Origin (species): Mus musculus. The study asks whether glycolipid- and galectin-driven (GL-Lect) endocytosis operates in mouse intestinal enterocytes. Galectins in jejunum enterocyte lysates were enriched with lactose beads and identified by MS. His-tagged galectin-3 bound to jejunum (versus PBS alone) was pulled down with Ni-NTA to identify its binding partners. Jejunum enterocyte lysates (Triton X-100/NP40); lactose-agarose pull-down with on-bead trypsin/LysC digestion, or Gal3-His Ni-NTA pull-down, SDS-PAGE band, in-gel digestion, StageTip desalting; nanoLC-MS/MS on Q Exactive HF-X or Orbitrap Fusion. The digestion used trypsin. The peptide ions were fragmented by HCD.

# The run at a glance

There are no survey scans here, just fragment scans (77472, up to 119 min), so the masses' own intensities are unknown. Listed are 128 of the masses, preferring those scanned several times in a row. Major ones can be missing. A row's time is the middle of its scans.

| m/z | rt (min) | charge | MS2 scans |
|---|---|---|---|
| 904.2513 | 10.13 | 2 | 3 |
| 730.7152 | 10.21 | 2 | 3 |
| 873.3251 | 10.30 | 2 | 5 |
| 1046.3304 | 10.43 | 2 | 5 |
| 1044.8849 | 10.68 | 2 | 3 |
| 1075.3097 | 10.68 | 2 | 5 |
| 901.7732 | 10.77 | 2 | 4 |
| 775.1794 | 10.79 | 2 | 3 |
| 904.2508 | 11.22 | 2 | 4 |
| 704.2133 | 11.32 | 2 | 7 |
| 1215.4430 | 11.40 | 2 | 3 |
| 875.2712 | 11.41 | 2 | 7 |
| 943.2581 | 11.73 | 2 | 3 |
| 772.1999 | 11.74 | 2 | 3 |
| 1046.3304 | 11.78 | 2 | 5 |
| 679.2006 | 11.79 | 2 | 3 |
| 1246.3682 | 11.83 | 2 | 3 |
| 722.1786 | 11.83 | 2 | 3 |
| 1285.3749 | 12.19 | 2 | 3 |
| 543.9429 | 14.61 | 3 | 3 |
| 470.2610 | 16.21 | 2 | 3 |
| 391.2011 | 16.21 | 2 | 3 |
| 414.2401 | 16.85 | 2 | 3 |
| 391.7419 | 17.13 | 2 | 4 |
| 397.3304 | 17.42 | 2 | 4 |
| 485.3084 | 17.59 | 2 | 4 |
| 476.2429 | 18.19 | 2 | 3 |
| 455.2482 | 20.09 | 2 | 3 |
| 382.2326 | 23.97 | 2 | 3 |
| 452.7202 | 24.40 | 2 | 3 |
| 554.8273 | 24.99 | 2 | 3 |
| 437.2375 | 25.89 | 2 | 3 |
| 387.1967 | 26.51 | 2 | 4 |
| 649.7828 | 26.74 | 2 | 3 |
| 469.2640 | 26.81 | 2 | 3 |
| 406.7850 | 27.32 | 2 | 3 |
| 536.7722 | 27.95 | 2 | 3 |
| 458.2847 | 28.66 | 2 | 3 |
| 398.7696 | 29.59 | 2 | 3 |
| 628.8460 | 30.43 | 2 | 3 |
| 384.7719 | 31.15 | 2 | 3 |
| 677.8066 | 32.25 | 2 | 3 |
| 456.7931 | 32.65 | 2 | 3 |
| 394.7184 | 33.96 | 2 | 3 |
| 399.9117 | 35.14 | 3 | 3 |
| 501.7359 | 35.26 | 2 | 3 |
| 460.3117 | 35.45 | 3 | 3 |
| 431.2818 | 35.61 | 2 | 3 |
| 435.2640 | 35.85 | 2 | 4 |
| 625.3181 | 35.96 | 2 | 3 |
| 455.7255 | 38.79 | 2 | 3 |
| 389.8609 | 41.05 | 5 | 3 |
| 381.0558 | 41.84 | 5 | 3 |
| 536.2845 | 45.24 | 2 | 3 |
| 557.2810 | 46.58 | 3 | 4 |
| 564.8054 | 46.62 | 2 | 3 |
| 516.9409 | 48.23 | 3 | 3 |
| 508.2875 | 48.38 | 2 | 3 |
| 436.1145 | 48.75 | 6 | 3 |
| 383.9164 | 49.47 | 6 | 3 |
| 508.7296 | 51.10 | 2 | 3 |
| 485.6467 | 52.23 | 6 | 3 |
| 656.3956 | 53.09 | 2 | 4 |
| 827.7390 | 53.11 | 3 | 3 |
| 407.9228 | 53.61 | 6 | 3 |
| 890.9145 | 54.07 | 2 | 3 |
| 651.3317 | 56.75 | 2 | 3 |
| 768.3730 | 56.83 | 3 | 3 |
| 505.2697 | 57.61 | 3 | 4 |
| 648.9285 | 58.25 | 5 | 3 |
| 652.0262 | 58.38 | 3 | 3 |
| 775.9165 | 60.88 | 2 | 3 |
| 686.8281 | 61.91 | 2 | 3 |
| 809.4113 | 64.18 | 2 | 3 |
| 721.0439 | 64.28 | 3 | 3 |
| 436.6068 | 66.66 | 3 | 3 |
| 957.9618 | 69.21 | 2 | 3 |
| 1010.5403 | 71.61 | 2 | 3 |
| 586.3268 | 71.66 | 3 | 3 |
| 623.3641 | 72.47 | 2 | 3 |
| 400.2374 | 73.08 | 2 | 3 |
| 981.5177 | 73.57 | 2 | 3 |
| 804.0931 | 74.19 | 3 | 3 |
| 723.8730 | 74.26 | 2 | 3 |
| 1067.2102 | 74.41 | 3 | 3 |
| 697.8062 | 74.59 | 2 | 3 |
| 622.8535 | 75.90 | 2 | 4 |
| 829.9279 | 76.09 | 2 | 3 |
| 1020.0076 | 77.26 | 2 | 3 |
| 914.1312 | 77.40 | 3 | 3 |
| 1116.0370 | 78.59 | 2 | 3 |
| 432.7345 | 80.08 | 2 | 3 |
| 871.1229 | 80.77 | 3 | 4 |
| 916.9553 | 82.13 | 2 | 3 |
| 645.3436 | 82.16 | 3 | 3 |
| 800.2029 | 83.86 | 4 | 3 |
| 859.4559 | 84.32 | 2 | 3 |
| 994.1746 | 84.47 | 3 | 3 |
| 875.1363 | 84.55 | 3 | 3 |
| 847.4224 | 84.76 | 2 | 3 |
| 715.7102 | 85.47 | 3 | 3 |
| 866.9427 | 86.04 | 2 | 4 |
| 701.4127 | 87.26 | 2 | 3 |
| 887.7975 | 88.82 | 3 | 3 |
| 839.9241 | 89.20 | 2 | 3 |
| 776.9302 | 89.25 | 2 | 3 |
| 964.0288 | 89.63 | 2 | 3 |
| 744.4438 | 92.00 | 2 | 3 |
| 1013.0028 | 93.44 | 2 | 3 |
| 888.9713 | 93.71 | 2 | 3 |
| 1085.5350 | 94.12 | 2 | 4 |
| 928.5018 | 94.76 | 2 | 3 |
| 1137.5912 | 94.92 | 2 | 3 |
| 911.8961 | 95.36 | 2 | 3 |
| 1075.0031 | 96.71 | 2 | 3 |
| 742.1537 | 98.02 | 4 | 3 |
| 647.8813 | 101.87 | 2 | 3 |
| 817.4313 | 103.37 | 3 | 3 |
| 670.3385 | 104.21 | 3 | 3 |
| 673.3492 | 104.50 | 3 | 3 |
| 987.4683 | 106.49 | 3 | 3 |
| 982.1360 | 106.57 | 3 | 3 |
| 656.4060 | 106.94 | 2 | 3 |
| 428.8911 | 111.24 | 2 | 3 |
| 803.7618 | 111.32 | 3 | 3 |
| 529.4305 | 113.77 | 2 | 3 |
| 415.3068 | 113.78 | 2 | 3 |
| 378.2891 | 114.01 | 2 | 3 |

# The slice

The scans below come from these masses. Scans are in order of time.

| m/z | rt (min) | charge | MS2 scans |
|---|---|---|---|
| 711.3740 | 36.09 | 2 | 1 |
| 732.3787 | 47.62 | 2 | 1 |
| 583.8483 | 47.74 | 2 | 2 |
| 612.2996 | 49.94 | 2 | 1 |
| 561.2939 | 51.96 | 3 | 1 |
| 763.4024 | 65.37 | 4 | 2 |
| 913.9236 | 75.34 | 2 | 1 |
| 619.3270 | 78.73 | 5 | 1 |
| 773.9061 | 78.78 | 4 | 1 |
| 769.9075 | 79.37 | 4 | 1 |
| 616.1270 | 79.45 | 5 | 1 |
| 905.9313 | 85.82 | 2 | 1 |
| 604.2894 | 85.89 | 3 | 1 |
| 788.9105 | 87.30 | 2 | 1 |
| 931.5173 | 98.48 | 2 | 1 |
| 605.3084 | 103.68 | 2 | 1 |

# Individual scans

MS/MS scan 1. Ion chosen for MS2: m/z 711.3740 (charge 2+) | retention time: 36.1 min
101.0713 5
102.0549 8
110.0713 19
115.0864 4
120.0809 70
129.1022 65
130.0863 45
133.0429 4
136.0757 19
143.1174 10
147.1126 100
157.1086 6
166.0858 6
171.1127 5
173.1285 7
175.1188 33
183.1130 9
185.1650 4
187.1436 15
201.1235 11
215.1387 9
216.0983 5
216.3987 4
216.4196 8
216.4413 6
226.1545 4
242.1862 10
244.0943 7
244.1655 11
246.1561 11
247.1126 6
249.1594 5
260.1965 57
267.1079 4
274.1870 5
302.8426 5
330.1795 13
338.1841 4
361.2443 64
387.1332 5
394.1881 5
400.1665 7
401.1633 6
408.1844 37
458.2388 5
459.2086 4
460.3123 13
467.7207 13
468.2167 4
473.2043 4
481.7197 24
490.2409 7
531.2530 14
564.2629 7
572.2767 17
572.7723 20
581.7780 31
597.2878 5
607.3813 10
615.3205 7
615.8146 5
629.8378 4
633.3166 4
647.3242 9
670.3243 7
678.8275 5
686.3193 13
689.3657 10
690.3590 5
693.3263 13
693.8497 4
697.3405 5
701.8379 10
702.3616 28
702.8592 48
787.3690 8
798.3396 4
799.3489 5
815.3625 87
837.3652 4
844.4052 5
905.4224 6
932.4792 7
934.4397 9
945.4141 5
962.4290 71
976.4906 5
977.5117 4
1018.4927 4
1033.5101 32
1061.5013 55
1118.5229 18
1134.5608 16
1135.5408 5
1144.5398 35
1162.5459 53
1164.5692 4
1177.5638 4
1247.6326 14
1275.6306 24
Peaks accounted for: 147.1126 y1 +K, 260.1965 y2 +I, 361.2443 y3 +T, 460.3123 y4 +V, 607.3813 y5 +F, 633.3166 y11^2, 572.2767 b5, 686.3193 b6 +N, 815.3625 b7 +E, 408.1844 b7^2, 962.4290 b8 +F, 481.7197 b8^2, 1061.5013 b9 +V, 531.2530 b9^2, 1162.5459 b10 +T, 581.7780 b10^2, 1275.6306 b11 +I, 129.1022 y1-H2O, 130.0863 y1-NH3, 242.1862 y2-H2O, 1033.5101 y9-NH3, 1247.6326 y11-H2O, 798.3396 b7-NH3, 473.2043 b8-NH3^2, 1144.5398 b10-H2O, 572.7723 b10-H2O^2, 787.3690 a7, 934.4397 a8, 702.3616 prec-H2O^2, 702.8592 prec-NH3^2, 173.1285 int(VT-CO), 183.1130 int(VT-H2O), 187.1436 int(TI-CO), 201.1235 int(VT), 215.1387 int(TI), 216.0983 int(TN), 244.0943 int(EN), 102.0549 imm. E, 120.0809 imm. F
Best match: RTNAENEFVTIK
Chance of being right: 0.99

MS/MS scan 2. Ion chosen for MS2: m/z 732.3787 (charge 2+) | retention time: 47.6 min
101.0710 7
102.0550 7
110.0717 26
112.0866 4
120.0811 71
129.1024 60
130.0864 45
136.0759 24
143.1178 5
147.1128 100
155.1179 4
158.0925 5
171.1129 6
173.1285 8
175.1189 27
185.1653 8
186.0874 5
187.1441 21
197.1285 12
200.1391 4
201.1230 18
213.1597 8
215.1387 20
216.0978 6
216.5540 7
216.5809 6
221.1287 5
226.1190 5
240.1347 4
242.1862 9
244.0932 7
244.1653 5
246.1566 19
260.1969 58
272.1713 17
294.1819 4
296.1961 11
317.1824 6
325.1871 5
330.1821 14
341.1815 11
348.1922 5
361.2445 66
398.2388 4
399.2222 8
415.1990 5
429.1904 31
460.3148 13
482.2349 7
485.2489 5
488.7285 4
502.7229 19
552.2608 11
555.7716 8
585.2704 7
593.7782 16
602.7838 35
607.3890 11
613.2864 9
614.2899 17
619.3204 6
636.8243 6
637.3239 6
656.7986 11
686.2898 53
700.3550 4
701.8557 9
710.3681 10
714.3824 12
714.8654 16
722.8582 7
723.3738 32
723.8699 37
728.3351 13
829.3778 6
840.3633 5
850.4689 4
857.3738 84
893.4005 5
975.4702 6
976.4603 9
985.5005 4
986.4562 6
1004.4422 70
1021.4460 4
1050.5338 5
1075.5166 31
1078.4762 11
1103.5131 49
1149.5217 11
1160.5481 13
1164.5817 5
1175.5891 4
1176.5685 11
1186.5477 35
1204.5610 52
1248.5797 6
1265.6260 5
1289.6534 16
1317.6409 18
Against scan 1, the neutral mass is about 42.01 Da heavier. Shared peaks include that scan's y1, y2, y3, y4 and y5. Shifted by that mass, divided by the ion's charge: that scan's b5 to 614.2899, b6 to 728.3351, b7 to 857.3738, b7^2 to 429.1904, b8 to 1004.4422.
Peaks accounted for: 147.1128 y1 +K, 260.1969 y2 +I, 361.2445 y3 +T, 460.3148 y4 +V, 607.3890 y5 +F, 850.4689 y7 +NE, 1050.5338 y9 +AE, 1164.5817 y10 +N, 1265.6260 y11 +T, 485.2489 b4, 614.2899 b5 +E, 728.3351 b6 +N, 857.3738 b7 +E, 429.1904 b7^2, 1004.4422 b8 +F, 502.7229 b8^2, 1103.5131 b9 +V, 552.2608 b9^2, 1204.5610 b10 +T, 602.7838 b10^2, 1317.6409 b11 +I, 129.1024 y1-H2O, 130.0864 y1-NH3, 242.1862 y2-H2O, 1186.5477 b10-H2O, 593.7782 b10-H2O^2, 272.1713 a2, 829.3778 a7, 1075.5166 a9, 1176.5685 a10, 1289.6534 a11, 723.3738 prec-H2O^2, 723.8699 prec-NH3^2, 158.0925 int(NA-CO), 173.1285 int(VT-CO), 186.0874 int(NA), 187.1441 int(TI-CO), 197.1285 int(TI-H2O), 201.1230 int(VT), 215.1387 int(TI), 216.0978 int(TN), 244.0932 int(EN), 330.1821 int(FVT-H2O), 348.1922 int(FVT), 102.0550 imm. E, 112.0866 imm. R-NH3, 120.0811 imm. F
Best match: (ac)-RTNAENEFVTIK
Chance of being right: 0.60

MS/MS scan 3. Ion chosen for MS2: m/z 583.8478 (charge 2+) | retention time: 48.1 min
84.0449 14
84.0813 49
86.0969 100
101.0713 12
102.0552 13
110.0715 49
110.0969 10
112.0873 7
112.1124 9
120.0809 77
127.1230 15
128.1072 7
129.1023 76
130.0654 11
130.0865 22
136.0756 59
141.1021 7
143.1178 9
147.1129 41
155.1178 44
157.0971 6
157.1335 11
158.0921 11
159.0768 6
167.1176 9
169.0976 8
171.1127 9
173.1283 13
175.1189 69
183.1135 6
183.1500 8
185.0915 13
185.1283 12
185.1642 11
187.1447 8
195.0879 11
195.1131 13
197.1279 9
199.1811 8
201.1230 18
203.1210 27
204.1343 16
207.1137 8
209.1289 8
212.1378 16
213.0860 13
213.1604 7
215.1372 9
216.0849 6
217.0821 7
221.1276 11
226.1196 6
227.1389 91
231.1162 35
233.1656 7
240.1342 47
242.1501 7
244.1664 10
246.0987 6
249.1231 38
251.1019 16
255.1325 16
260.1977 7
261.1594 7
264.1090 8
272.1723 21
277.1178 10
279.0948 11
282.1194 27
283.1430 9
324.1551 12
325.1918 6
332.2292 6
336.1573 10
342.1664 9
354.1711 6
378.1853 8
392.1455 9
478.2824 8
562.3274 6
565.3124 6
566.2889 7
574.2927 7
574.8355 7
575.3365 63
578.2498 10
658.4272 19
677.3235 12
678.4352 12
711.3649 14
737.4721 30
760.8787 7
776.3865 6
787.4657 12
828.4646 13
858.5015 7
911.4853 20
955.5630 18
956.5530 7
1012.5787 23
Peaks accounted for: 175.1189 y1 +R, 658.4272 y6, 787.4657 y7 +E, 858.5015 y8 +A, 955.5630 y9 +P, 478.2824 y9^2, 1012.5787 y10 +G, 155.1178 b1 +(+26)-K, 212.1378 b2 +G, 566.2889 b6, 158.0921 y1-NH3, 195.1131 b2-NH3, 127.1230 a1, 574.8355 prec-H2O^2, 575.3365 prec-NH3^2, 226.1196 int(GPA), 84.0449 imm. E-H2O, 84.0813 imm. K-NH3, 86.0969 imm. L/I, 102.0552 imm. E, 112.0873 imm. R-NH3
Best match: (+26)-KGPAEGVLTLR
Chance of being right: 0.70

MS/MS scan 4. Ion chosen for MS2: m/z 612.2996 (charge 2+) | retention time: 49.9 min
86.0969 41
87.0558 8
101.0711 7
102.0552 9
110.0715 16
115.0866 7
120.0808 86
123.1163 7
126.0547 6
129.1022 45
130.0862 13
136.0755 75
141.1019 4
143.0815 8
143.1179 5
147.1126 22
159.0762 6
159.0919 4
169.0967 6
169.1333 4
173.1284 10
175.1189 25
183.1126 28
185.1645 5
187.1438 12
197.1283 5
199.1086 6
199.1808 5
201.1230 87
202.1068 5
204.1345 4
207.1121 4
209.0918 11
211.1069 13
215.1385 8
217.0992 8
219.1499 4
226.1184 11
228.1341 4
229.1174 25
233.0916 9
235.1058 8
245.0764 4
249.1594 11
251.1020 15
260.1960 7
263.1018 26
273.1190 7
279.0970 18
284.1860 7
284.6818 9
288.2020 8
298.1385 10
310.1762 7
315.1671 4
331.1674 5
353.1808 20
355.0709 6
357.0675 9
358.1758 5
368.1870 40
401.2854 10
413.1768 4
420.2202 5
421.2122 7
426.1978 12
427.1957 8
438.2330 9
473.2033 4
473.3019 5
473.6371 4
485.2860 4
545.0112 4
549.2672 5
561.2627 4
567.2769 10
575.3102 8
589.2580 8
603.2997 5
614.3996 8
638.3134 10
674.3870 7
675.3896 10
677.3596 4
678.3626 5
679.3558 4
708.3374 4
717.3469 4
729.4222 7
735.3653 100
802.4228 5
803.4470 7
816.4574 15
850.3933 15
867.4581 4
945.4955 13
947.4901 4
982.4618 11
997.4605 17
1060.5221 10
Peaks accounted for: 175.1189 y1 +R, 288.2020 y2 +I, 401.2854 y3 +L, 614.3996 y5 +NV, 729.4222 y6 +D, 816.4574 y7 +S, 945.4955 y8 +E, 1060.5221 y9 +D, 279.0970 b2 +YD, 251.1020 a2, 86.0969 imm. L/I, 87.0558 imm. N, 102.0552 imm. E, 136.0755 imm. Y
Best match: YDESDNVLIR
Chance of being right: 0.99

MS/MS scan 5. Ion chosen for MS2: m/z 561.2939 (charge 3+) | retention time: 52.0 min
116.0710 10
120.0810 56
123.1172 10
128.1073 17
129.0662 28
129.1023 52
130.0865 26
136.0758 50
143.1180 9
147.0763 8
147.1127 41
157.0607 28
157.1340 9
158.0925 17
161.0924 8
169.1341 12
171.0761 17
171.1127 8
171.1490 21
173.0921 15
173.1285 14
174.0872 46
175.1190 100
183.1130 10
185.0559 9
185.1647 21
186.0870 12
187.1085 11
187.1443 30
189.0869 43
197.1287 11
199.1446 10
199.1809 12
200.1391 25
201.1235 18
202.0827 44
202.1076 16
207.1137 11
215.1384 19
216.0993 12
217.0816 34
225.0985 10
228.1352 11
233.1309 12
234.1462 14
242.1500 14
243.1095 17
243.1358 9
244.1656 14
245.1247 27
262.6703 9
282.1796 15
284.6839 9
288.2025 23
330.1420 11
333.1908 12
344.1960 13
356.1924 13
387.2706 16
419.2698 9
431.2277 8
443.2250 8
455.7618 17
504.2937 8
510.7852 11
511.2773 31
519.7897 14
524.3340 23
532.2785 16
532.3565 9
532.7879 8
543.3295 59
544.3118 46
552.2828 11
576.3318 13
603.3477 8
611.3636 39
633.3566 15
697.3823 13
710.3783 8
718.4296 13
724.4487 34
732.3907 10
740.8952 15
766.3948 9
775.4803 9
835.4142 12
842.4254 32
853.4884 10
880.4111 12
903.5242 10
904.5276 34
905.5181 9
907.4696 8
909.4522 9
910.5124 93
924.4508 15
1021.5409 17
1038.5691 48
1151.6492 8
Peaks accounted for: 175.1190 y1 +R, 288.2025 y2 +I, 387.2706 y3 +V, 524.3340 y4 +H, 262.6703 y4^2, 611.3636 y5 +S, 724.4487 y6 +L, 853.4884 y7 +E, 910.5124 y8 +G, 455.7618 y8^2, 1038.5691 y9 +Q, 519.7897 y9^2, 1151.6492 y10 +L, 576.3318 y10^2, 633.3566 y11^2 +N, 697.3823 y13^2 +GA, 740.8952 y14^2 +S, 202.0827 b2 +NS, 158.0925 y1-NH3, 1021.5409 y9-NH3, 510.7852 y9-H2O^2, 511.2773 y9-NH3^2, 732.3907 y14-NH3^2, 185.0559 b2-NH3, 174.0872 a2, 216.0993 int(SGA), 243.1095 int(GAN), 330.1420 int(SGAN), 356.1924 int(NLQ)
Best match: NSSGANLQGELSHVIR
Chance of being right: 0.99

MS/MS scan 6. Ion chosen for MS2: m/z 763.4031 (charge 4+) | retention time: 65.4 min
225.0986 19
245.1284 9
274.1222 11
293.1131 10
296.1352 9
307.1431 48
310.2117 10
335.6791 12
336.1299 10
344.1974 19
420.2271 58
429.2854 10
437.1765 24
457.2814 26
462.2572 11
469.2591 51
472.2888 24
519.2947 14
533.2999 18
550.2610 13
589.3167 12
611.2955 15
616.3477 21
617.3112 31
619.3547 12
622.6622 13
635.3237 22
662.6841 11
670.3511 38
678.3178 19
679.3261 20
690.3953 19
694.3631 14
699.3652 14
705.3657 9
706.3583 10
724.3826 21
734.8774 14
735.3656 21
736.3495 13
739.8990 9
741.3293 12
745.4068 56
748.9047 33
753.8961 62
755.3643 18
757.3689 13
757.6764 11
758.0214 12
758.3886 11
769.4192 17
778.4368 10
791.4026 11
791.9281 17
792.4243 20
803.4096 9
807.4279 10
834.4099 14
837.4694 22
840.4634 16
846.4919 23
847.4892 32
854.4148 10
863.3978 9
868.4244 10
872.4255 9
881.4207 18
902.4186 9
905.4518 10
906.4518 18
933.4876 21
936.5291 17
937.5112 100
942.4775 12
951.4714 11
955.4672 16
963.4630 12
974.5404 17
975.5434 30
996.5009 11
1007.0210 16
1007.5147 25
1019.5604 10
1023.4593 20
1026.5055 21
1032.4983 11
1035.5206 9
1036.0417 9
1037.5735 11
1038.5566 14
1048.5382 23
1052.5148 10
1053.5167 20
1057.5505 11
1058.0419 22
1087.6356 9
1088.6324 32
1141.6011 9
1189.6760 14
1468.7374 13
Peaks accounted for: 462.2572 y4, 533.2999 y5 +A, 670.3511 y6 +H, 335.6791 y6^2, 769.4192 y7 +V, 840.4634 y8 +A, 937.5112 y9 +P, 469.2591 y9^2, 1038.5566 y10 +T, 1468.7374 y14, 734.8774 y14^2, 803.4096 y15^2 +H, 1007.5147 y19^2, 1058.0419 y20^2 +T, 611.2955 b5, 724.3826 b6 +L, 837.4694 b7 +L, 936.5291 b8 +V, 1037.5735 b9 +T, 519.2947 b9^2, 791.9281 b14^2, 933.4876 b17^2 +PAD, 622.6622 b17^3, 1007.0210 b18^2 +F, 1057.5505 b19^2 +T, 705.3657 b19^3, 1141.6011 b21^2 +PA, 906.4518 y17-H2O^2, 1019.5604 b9-H2O, 1048.5382 b19-H2O^2, 296.1352 int(ASH), 792.4243 b14^2 M+1
Best match: LLSHC(cam)LLVTLASHHPADFTPAVHASLDK
Chance of being right: 0.99

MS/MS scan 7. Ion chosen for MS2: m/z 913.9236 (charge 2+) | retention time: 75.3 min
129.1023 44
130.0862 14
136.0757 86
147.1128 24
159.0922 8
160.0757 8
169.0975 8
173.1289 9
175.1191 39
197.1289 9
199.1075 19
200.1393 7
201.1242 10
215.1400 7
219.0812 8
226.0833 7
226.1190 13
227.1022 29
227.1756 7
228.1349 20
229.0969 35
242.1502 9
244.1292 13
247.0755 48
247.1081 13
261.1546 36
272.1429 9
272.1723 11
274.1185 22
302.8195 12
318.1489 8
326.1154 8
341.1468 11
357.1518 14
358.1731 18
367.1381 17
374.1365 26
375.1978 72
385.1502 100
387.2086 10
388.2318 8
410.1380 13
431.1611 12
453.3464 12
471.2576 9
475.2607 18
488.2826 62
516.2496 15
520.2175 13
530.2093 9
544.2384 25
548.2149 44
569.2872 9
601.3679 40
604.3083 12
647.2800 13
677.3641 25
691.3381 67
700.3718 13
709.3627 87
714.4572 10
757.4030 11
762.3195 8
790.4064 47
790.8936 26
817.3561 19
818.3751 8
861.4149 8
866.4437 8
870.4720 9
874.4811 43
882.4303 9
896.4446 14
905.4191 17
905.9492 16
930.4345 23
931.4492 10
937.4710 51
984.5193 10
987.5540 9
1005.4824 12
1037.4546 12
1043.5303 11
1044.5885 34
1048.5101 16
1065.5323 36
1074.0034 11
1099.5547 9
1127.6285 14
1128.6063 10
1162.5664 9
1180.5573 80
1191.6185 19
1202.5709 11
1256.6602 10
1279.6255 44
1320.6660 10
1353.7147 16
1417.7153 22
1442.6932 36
Peaks accounted for: 147.1128 y1 +K, 261.1546 y2 +N, 375.1978 y3 +N, 488.2826 y4 +I, 601.3679 y5 +I, 714.4572 y6 +I, 874.4811 y7 +C(cam), 1044.5885 y9 +GI, 1191.6185 y10 +M(ox), 1320.6660 y11 +E, 1417.7153 y12 +P, 709.3627 y12^2, 790.8936 y13^2 +Y, 247.0755 b2 +MD, 410.1380 b3 +Y, 129.1023 y1-H2O, 130.0862 y1-NH3, 244.1292 y2-NH3, 358.1731 y3-NH3, 471.2576 y4-NH3, 1127.6285 y10-CH4SO, 1256.6602 y11-CH4SO, 1353.7147 y12-CH4SO, 677.3641 y12-CH4SO^2, 219.0812 a2, 905.4191 prec-NH3^2, 318.1489 int(M(ox)GI), 374.1365 int(PEM(ox)), 387.2086 int(IC(cam)I), 431.1611 int(PEM(ox)G), 136.0757 imm. Y
Best match: MDYPEM(ox)GIC(cam)IIINNK
Chance of being right: 0.90

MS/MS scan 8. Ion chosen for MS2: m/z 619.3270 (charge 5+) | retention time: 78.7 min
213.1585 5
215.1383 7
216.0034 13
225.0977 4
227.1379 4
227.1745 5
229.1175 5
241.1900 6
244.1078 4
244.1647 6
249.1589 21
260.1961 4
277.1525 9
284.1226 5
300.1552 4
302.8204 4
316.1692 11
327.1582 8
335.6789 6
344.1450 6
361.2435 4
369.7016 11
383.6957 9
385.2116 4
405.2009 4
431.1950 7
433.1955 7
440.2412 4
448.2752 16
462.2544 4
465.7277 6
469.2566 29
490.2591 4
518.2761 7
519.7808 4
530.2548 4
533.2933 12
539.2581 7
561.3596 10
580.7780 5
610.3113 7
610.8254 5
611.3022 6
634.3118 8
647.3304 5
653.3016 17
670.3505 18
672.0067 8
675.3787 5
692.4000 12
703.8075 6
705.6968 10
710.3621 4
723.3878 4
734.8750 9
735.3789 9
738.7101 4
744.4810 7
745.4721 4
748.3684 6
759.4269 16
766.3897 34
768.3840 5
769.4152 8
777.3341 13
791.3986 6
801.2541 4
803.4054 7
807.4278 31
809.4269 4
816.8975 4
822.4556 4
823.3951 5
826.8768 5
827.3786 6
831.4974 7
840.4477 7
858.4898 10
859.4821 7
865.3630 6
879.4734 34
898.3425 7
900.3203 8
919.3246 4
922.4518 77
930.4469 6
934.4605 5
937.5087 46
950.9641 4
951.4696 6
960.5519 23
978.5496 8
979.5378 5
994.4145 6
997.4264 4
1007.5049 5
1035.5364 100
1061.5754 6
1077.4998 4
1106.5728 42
Against scan 6, this peptide measures about 42.02 Da heavier. Recurring here: scan 6's y6^2, y7, y8, y9, y9^2, y14^2, y15^2 and y19^2. Moved by the same mass: that scan's b5 to 653.3016, b6 to 766.3897, b7 to 879.4734, b8 to 978.5496.
Peaks accounted for: 462.2544 y4, 533.2933 y5 +A, 670.3505 y6 +H, 335.6789 y6^2, 769.4152 y7 +V, 385.2116 y7^2, 840.4477 y8 +A, 937.5087 y9 +P, 469.2566 y9^2, 519.7808 y10^2 +T, 734.8750 y14^2, 490.2591 y14^3, 803.4054 y15^2 +H, 950.9641 y18^2 +ASH, 634.3118 y18^3, 1007.5049 y19^2 +L, 672.0067 y19^3, 705.6968 y20^3 +T, 738.7101 y21^3 +V, 653.3016 b5, 327.1582 b5^2, 766.3897 b6 +L, 383.6957 b6^2, 879.4734 b7 +L, 440.2412 b7^2, 978.5496 b8 +V, 822.4556 y8-H2O, 748.3684 b6-H2O, 1061.5754 b9-H2O, 241.1900 a2, 284.1226 int(PAD), 433.1955 int(ASHH), 735.3789 y14^2 M+1, 951.4696 y18^2 M+1
Best match: (ac)-LLSHC(cam)LLVTLASHHPADFTPAVHASLDK
Chance of being right: 0.55

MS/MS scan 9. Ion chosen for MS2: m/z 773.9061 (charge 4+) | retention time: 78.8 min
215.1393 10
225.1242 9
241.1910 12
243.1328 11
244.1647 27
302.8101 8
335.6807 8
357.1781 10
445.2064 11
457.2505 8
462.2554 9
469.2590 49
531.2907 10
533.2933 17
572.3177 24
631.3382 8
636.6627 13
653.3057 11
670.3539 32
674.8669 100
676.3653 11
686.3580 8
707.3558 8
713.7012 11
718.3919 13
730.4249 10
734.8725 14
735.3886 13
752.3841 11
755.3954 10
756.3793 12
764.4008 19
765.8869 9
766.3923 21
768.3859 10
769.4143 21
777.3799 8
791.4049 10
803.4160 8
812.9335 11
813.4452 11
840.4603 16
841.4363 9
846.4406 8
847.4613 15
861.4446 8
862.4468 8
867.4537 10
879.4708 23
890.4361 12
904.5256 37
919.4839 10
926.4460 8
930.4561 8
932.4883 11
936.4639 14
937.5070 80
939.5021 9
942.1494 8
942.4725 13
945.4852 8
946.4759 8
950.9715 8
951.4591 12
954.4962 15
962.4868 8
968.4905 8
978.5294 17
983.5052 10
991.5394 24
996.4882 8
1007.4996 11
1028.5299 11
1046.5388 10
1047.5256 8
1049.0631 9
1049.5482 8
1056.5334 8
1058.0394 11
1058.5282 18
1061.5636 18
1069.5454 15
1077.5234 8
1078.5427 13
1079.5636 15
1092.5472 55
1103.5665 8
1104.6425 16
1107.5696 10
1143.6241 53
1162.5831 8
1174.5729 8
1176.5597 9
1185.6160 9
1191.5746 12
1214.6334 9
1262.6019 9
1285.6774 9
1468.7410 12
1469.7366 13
Against scan 6, the neutral mass is about 42.01 Da heavier. The peaks in common include that scan's y8, y9, y9^2, y14, y14^2, y15^2, y19^2 and y20^2. Moved by the same mass, divided by the ion's charge: scan 6's b5 to 653.3057, b6 to 766.3923, b7 to 879.4708, b8 to 978.5294, b14^2 to 812.9335.
Peaks accounted for: 462.2554 y4, 533.2933 y5 +A, 670.3539 y6 +H, 335.6807 y6^2, 769.4143 y7 +V, 840.4603 y8 +A, 937.5070 y9 +P, 469.2590 y9^2, 1185.6160 y11 +FT, 686.3580 y13^2 +AD, 1468.7410 y14 +P, 734.8725 y14^2, 803.4160 y15^2 +H, 950.9715 y18^2 +ASH, 1007.4996 y19^2 +L, 1058.0394 y20^2 +T, 1107.5696 y21^2 +V, 867.4537 y24^3 +C(cam)LL, 942.1494 y26^3 +SH, 653.3057 b5, 766.3923 b6 +L, 879.4708 b7 +L, 978.5294 b8 +V, 812.9335 b14^2, 861.4446 b15^2 +P, 954.4962 b17^2 +AD, 636.6627 b17^3, 1078.5427 b19^2 +FT, 1162.5831 b21^2 +PA, 752.3841 y7-NH3, 919.4839 y9-H2O, 942.4725 y18-NH3^2, 1061.5636 b9-H2O, 531.2907 b9-H2O^2, 735.3886 b13-H2O^2, 945.4852 b17-H2O^2, 1069.5454 b19-H2O^2, 241.1910 a2, 215.1393 int(TL), 1469.7366 y14 M+1
Best match: (ac)-LLSHC(cam)LLVTLASHHPADFTPAVHASLDK
Chance of being right: 0.55

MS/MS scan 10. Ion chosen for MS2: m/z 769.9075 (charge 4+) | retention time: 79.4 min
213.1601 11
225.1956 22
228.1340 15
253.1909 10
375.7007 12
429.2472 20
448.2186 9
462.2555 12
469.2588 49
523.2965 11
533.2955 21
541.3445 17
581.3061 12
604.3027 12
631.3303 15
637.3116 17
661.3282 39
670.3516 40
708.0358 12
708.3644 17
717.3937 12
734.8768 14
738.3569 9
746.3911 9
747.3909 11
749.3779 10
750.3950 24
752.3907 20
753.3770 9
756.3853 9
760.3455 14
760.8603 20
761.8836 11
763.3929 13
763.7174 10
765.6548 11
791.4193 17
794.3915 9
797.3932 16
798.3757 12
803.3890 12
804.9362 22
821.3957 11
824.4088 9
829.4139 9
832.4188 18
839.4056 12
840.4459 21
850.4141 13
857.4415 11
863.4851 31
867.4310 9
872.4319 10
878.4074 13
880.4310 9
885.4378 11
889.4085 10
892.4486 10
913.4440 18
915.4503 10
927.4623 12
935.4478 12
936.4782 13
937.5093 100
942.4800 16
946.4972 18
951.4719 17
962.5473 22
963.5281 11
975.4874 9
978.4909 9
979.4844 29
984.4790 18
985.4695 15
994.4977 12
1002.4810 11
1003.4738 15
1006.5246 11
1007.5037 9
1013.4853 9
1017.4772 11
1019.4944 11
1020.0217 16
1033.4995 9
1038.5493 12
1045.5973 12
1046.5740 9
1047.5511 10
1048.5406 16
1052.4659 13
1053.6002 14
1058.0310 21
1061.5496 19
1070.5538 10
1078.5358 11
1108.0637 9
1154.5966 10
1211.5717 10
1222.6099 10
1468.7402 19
Against scan 6, this peptide measures about 26.02 Da heavier. Recurring here: scan 6's y8, y9, y9^2, y10, y14, y14^2, y19^2 and y20^2. Moved by the same mass, divided by the ion's charge: that scan's b5 to 637.3116, b6 to 750.3950, b7 to 863.4851, b8 to 962.5473, b14^2 to 804.9362.
Peaks accounted for: 462.2555 y4, 533.2955 y5 +A, 670.3516 y6 +H, 840.4459 y8 +AV, 937.5093 y9 +P, 469.2588 y9^2, 1038.5493 y10 +T, 1468.7402 y14, 734.8768 y14^2, 915.4503 y17^2 +SHH, 1007.5037 y19^2 +LA, 1058.0310 y20^2 +T, 253.1909 b2 +(+26)-LL, 637.3116 b5 +SHC(cam), 750.3950 b6 +L, 375.7007 b6^2, 863.4851 b7 +L, 962.5473 b8 +V, 804.9362 b14^2, 946.4972 b17^2 +PAD, 631.3303 b17^3, 1020.0217 b18^2 +F, 1070.5538 b19^2 +T, 746.3911 b20^3 +P, 1154.5966 b21^2 +A, 752.3907 y7-NH3, 794.3915 y15-H2O^2, 1045.5973 b9-H2O, 523.2965 b9-H2O^2, 1061.5496 b19-H2O^2, 225.1956 a2, 765.6548 prec-NH3^4, 213.1601 int(LV)
Best match: (+26)-LLSHC(cam)LLVTLASHHPADFTPAVHASLDK
Chance of being right: 0.70

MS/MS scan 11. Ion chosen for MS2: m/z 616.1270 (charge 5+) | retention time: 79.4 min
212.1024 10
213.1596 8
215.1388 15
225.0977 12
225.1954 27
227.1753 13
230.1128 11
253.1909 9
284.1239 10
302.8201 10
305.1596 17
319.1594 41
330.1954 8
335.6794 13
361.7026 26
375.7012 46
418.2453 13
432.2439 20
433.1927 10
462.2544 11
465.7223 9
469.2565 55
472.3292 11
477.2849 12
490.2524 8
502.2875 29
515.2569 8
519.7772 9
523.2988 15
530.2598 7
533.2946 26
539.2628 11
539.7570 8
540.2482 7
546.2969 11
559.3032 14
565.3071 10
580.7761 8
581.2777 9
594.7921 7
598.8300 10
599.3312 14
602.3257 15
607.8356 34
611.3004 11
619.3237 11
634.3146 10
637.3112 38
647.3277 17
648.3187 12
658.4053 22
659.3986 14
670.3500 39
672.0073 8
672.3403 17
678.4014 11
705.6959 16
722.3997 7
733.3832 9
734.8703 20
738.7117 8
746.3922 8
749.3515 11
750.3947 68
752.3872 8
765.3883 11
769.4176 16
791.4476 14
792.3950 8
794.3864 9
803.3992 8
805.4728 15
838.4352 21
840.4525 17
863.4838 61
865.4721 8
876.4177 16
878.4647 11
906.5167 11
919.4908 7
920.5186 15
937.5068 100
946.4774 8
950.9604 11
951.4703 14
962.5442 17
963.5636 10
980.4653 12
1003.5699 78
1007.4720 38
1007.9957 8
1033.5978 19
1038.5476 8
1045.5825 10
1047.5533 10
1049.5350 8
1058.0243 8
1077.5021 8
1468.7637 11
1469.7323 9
Compared with scan 6, the neutral mass is about 26.02 Da heavier. The peaks in common include that scan's y7, y8, y9, y9^2, y10, y14^2, y15^2 and y20^2. Moved by the same mass: scan 6's b5 to 637.3112, b6 to 750.3947, b7 to 863.4838, b8 to 962.5442.
Peaks accounted for: 462.2544 y4, 533.2946 y5 +A, 670.3500 y6 +H, 335.6794 y6^2, 769.4176 y7 +V, 840.4525 y8 +A, 937.5068 y9 +P, 469.2565 y9^2, 1038.5476 y10 +T, 519.7772 y10^2, 734.8703 y14^2, 490.2524 y14^3, 803.3992 y15^2 +H, 950.9604 y18^2 +ASH, 634.3146 y18^3, 672.0073 y19^3 +L, 1058.0243 y20^2 +T, 705.6959 y20^3, 738.7117 y21^3 +V, 253.1909 b2 +(+26)-LL, 477.2849 b4 +SH, 637.3112 b5 +C(cam), 319.1594 b5^2, 750.3947 b6 +L, 375.7012 b6^2, 863.4838 b7 +L, 432.2439 b7^2, 962.5442 b8 +V, 746.3922 b20^3, 752.3872 y7-NH3, 919.4908 y9-H2O, 794.3864 y15-H2O^2, 1049.5350 y20-NH3^2, 1045.5825 b9-H2O, 523.2988 b9-H2O^2, 225.1954 a2, 722.3997 a6, 213.1596 int(LV), 215.1388 int(TL), 225.0977 int(SH), 227.1753 int(LL), 284.1239 int(PAD), 433.1927 int(ASHH), 672.3403 y19^3 M+1, 951.4703 y18^2 M+1
Best match: (+26)-LLSHC(cam)LLVTLASHHPADFTPAVHASLDK
Chance of being right: 0.85

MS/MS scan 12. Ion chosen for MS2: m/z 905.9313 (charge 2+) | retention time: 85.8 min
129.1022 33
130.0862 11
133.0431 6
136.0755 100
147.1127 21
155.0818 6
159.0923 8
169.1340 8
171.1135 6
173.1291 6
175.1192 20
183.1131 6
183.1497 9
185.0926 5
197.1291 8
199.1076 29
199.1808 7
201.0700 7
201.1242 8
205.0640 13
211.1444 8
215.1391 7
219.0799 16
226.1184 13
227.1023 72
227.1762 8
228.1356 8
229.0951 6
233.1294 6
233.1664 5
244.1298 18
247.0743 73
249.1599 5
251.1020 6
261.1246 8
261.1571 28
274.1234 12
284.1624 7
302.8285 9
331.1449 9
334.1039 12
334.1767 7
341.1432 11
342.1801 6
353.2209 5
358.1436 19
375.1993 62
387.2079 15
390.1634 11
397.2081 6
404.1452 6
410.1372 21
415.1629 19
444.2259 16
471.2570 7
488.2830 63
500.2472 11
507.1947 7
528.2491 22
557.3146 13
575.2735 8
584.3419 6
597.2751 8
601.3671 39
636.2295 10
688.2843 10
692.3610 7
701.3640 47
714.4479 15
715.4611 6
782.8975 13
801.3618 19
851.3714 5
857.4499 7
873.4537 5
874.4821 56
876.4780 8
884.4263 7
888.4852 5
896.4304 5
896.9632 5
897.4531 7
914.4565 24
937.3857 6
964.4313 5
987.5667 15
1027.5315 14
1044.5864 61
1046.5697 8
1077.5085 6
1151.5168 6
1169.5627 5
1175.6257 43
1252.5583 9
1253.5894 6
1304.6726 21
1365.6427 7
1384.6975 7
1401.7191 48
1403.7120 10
Compared with scan 7, this peptide measures about 15.98 Da lighter. Recurring here: that scan's y1, y2, y3, y4, y5, y6, y7 and y9. Moved by the same mass, divided by the ion's charge: that scan's y10 to 1175.6257, y11 to 1304.6726, y12 to 1401.7191, y12^2 to 701.3640, y13^2 to 782.8975.
Peaks accounted for: 147.1127 y1 +K, 261.1571 y2 +N, 375.1993 y3 +N, 488.2830 y4 +I, 601.3671 y5 +I, 714.4479 y6 +I, 874.4821 y7 +C(cam), 987.5667 y8 +I, 1044.5864 y9 +G, 1175.6257 y10 +M, 1304.6726 y11 +E, 1401.7191 y12 +P, 701.3640 y12^2, 782.8975 y13^2 +Y, 247.0743 b2 +MD, 410.1372 b3 +Y, 507.1947 b4 +P, 636.2295 b5 +E, 937.3857 b8 +MGI, 129.1022 y1-H2O, 130.0862 y1-NH3, 244.1298 y2-NH3, 471.2570 y4-NH3, 584.3419 y5-NH3, 857.4499 y7-NH3, 1384.6975 y12-NH3, 692.3610 y12-H2O^2, 219.0799 a2, 171.1135 int(GI), 199.1076 int(PE-CO), 199.1808 int(II-CO), 227.1023 int(PE), 227.1762 int(II), 228.1356 int(IN), 229.0951 int(NN), 233.1294 int(YP-CO), 261.1246 int(YP), 274.1234 int(IC(cam)), 331.1449 int(GIC(cam)), 342.1801 int(INN), 358.1436 int(PEM), 387.2079 int(IC(cam)I), 390.1634 int(YPE), 415.1629 int(PEMG), 444.2259 int(GIC(cam)I), 528.2491 int(PEMGI), 688.2843 int(PEMGIC(cam)), 133.0431 imm. C(cam), 136.0755 imm. Y
Best match: MDYPEMGIC(cam)IIINNK
Chance of being right: 0.99

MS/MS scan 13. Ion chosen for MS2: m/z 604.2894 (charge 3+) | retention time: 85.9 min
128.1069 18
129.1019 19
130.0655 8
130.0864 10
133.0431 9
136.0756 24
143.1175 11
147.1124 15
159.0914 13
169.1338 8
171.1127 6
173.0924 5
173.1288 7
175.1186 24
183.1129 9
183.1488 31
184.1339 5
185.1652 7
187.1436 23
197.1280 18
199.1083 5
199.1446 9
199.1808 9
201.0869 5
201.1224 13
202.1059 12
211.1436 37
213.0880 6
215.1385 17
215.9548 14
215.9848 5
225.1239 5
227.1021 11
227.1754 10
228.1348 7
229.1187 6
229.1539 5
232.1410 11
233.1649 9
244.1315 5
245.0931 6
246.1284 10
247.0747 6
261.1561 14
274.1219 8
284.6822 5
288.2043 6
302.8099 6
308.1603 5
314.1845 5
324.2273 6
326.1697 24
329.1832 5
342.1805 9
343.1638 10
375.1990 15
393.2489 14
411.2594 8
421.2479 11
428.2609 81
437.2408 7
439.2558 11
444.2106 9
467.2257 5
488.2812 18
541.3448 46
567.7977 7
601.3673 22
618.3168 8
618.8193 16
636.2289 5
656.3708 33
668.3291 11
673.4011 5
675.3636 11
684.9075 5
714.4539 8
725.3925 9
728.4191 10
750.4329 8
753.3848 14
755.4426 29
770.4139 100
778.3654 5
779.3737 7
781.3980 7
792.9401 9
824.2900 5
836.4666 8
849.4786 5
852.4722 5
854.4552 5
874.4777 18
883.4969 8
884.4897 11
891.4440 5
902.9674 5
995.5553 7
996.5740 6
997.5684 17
Same neutral mass as scan 12, in a different charge state and at about the same time. Recurring here: that scan's b5, y1, y2, y3, y4, y5, y6 and y7.
Peaks accounted for: 147.1124 y1 +K, 261.1561 y2 +N, 375.1990 y3 +N, 488.2812 y4 +I, 601.3673 y5 +I, 714.4539 y6 +I, 874.4777 y7 +C(cam), 247.0747 b2 +MD, 636.2289 b5 +YPE, 824.2900 b7 +MG, 129.1019 y1-H2O, 130.0864 y1-NH3, 244.1315 y2-NH3, 133.0431 imm. C(cam), 136.0756 imm. Y
Best match: MDYPEMGIC(cam)IIINNK
Chance of being right: 0.90

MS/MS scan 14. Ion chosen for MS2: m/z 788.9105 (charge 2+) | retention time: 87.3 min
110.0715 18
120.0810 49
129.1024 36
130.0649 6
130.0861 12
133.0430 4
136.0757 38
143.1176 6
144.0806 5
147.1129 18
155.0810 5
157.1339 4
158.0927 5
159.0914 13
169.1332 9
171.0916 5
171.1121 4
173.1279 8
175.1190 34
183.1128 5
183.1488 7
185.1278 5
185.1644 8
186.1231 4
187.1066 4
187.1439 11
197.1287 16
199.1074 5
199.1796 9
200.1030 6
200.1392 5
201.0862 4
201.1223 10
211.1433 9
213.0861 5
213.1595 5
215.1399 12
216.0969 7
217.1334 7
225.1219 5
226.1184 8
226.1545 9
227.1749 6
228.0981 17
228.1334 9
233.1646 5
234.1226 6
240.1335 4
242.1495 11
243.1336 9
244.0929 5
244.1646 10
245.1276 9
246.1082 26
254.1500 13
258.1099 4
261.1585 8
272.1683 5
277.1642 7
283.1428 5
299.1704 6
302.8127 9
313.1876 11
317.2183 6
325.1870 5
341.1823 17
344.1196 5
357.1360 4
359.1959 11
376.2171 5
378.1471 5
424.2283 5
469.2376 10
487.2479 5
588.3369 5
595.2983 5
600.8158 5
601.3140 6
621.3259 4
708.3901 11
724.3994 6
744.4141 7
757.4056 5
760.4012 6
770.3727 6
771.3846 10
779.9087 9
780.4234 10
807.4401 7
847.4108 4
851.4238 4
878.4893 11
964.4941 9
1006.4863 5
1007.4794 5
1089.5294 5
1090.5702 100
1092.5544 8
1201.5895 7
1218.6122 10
Peaks accounted for: 175.1190 y1 +R, 595.2983 y5, 708.3901 y6 +L, 807.4401 y7 +V, 878.4893 y8 +A, 1090.5702 y10 +PD, 1218.6122 y11 +Q, 246.1082 b3 +SGT, 359.1959 b4 +L, 487.2479 b5 +Q, 770.3727 b8 +PDA, 158.0927 y1-NH3, 1201.5895 y11-NH3, 600.8158 y11-H2O^2, 601.3140 y11-NH3^2, 228.0981 b3-H2O, 341.1823 b4-H2O, 469.2376 b5-H2O, 851.4238 b9-H2O, 964.4941 b10-H2O, 779.9087 prec-H2O^2, 120.0810 imm. F
Best match: SGTLQPDAVLAFMAR
Chance of being right: 0.99

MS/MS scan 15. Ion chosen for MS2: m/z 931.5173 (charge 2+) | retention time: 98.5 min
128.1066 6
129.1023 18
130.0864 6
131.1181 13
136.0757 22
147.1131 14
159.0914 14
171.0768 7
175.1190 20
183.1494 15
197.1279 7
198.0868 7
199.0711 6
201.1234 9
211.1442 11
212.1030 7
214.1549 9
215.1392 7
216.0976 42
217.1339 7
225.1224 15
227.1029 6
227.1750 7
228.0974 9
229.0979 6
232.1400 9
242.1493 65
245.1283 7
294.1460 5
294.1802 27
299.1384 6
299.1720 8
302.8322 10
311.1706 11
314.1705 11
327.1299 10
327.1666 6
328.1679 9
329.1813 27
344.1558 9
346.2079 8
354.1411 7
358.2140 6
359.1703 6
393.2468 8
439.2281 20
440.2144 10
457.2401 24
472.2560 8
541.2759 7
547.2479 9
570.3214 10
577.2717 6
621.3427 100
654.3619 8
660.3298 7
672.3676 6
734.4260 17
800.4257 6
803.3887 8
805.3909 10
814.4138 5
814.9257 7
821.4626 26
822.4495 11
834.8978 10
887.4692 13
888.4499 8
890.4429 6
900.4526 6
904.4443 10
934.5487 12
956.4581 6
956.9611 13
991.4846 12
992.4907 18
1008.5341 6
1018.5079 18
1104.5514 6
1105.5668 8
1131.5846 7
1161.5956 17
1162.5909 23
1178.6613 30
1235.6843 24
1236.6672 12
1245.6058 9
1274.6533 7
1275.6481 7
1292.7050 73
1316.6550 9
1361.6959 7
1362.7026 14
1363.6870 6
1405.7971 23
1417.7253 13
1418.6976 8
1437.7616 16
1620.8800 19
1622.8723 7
Peaks accounted for: 147.1131 y1 +K, 294.1802 y2 +F, 393.2468 y3 +V, 621.3427 y5 +PM, 734.4260 y6 +L, 821.4626 y7 +S, 934.5487 y8 +L, 1178.6613 y10 +PF, 1235.6843 y11 +G, 1292.7050 y12 +G, 1405.7971 y13 +I, 1620.8800 y15 +SQ, 242.1493 b2 +IQ, 329.1813 b3 +S, 457.2401 b4 +Q, 570.3214 b5 +I, 129.1023 y1-H2O, 130.0864 y1-NH3, 225.1224 b2-NH3, 311.1706 b3-H2O, 439.2281 b4-H2O, 440.2144 b4-NH3, 214.1549 a2, 183.1494 int(LP-CO), 198.0868 int(QS-H2O), 201.1234 int(LS), 211.1442 int(LP), 212.1030 int(GGP), 216.0976 int(QS), 217.1339 int(PF-CO), 229.0979 int(PM), 245.1283 int(PF), 299.1720 int(QIG), 328.1679 int(PMV), 344.1558 int(QSQ), 358.2140 int(PFL), 359.1703 int(GGPF)
Best match: IQSQIGGPFLSLPMVFK
Chance of being right: 0.99

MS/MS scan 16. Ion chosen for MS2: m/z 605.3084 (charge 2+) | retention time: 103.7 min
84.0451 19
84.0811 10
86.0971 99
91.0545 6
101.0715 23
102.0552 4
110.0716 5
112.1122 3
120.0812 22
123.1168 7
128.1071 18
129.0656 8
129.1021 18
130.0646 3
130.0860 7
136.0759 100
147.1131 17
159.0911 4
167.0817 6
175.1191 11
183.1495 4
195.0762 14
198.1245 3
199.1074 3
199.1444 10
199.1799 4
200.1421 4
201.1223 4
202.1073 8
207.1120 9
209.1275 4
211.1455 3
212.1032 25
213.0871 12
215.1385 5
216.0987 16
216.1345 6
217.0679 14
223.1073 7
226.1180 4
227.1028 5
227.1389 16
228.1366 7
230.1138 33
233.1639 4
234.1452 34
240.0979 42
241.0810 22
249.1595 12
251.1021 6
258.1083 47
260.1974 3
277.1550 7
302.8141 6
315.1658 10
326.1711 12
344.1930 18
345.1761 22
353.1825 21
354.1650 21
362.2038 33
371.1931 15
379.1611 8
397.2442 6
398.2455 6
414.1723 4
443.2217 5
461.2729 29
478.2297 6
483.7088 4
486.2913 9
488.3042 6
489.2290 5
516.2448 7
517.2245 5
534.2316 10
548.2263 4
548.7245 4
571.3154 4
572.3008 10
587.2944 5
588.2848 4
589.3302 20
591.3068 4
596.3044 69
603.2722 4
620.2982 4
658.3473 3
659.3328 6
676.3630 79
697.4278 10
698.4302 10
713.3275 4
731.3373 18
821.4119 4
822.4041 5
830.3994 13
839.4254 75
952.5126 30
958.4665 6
Peaks accounted for: 147.1131 y1 +K, 234.1452 y2 +S, 362.2038 y3 +Q, 461.2729 y4 +V, 589.3302 y5 +Q, 676.3630 y6 +S, 839.4254 y7 +Y, 952.5126 y8 +I, 258.1083 b2 +QE, 371.1931 b3 +I, 129.1021 y1-H2O, 130.0860 y1-NH3, 216.1345 y2-H2O, 344.1930 y3-H2O, 345.1761 y3-NH3, 571.3154 y5-H2O, 572.3008 y5-NH3, 658.3473 y6-H2O, 659.3328 y6-NH3, 821.4119 y7-H2O, 822.4041 y7-NH3, 240.0979 b2-H2O, 241.0810 b2-NH3, 353.1825 b3-H2O, 354.1650 b3-NH3, 516.2448 b4-H2O, 517.2245 b4-NH3, 603.2722 b5-H2O, 731.3373 b6-H2O, 830.3994 b7-H2O, 958.4665 b8-H2O, 101.0715 a1, 230.1138 a2, 596.3044 prec-H2O^2, 216.0987 int(SQ), 223.1073 int(YS-CO), 228.1366 int(QV), 249.1595 int(IY-CO), 251.1021 int(YS), 277.1550 int(IY), 315.1658 int(SQV), 379.1611 int(YSQ), 478.2297 int(YSQV), 84.0451 imm. E-H2O, 84.0811 imm. K-NH3, 86.0971 imm. L/I, 102.0552 imm. E, 136.0759 imm. Y
Best match: QEIYSQVQSK
Chance of being right: 0.99

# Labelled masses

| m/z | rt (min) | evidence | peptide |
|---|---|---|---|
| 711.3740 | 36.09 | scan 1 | RTNAENEFVTIK |
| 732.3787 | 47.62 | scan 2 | (ac)-RTNAENEFVTIK (uncertain) |
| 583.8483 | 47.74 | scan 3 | (+26)-KGPAEGVLTLR (uncertain) |
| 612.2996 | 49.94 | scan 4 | YDESDNVLIR |
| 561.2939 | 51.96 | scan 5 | NSSGANLQGELSHVIR |
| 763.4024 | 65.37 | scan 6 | LLSHC(cam)LLVTLASHHPADFTPAVHASLDK |
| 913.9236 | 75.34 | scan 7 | MDYPEM(ox)GIC(cam)IIINNK |
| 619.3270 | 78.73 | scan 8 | (ac)-LLSHC(cam)LLVTLASHHPADFTPAVHASLDK (uncertain) |
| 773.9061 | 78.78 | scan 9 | (ac)-LLSHC(cam)LLVTLASHHPADFTPAVHASLDK (uncertain) |
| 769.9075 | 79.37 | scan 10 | (+26)-LLSHC(cam)LLVTLASHHPADFTPAVHASLDK (uncertain) |
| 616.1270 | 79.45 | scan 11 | (+26)-LLSHC(cam)LLVTLASHHPADFTPAVHASLDK |
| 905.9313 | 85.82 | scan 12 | MDYPEMGIC(cam)IIINNK |
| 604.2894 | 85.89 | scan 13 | MDYPEMGIC(cam)IIINNK |
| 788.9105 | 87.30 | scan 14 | SGTLQPDAVLAFMAR |
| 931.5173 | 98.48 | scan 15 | IQSQIGGPFLSLPMVFK |
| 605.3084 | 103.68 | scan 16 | QEIYSQVQSK |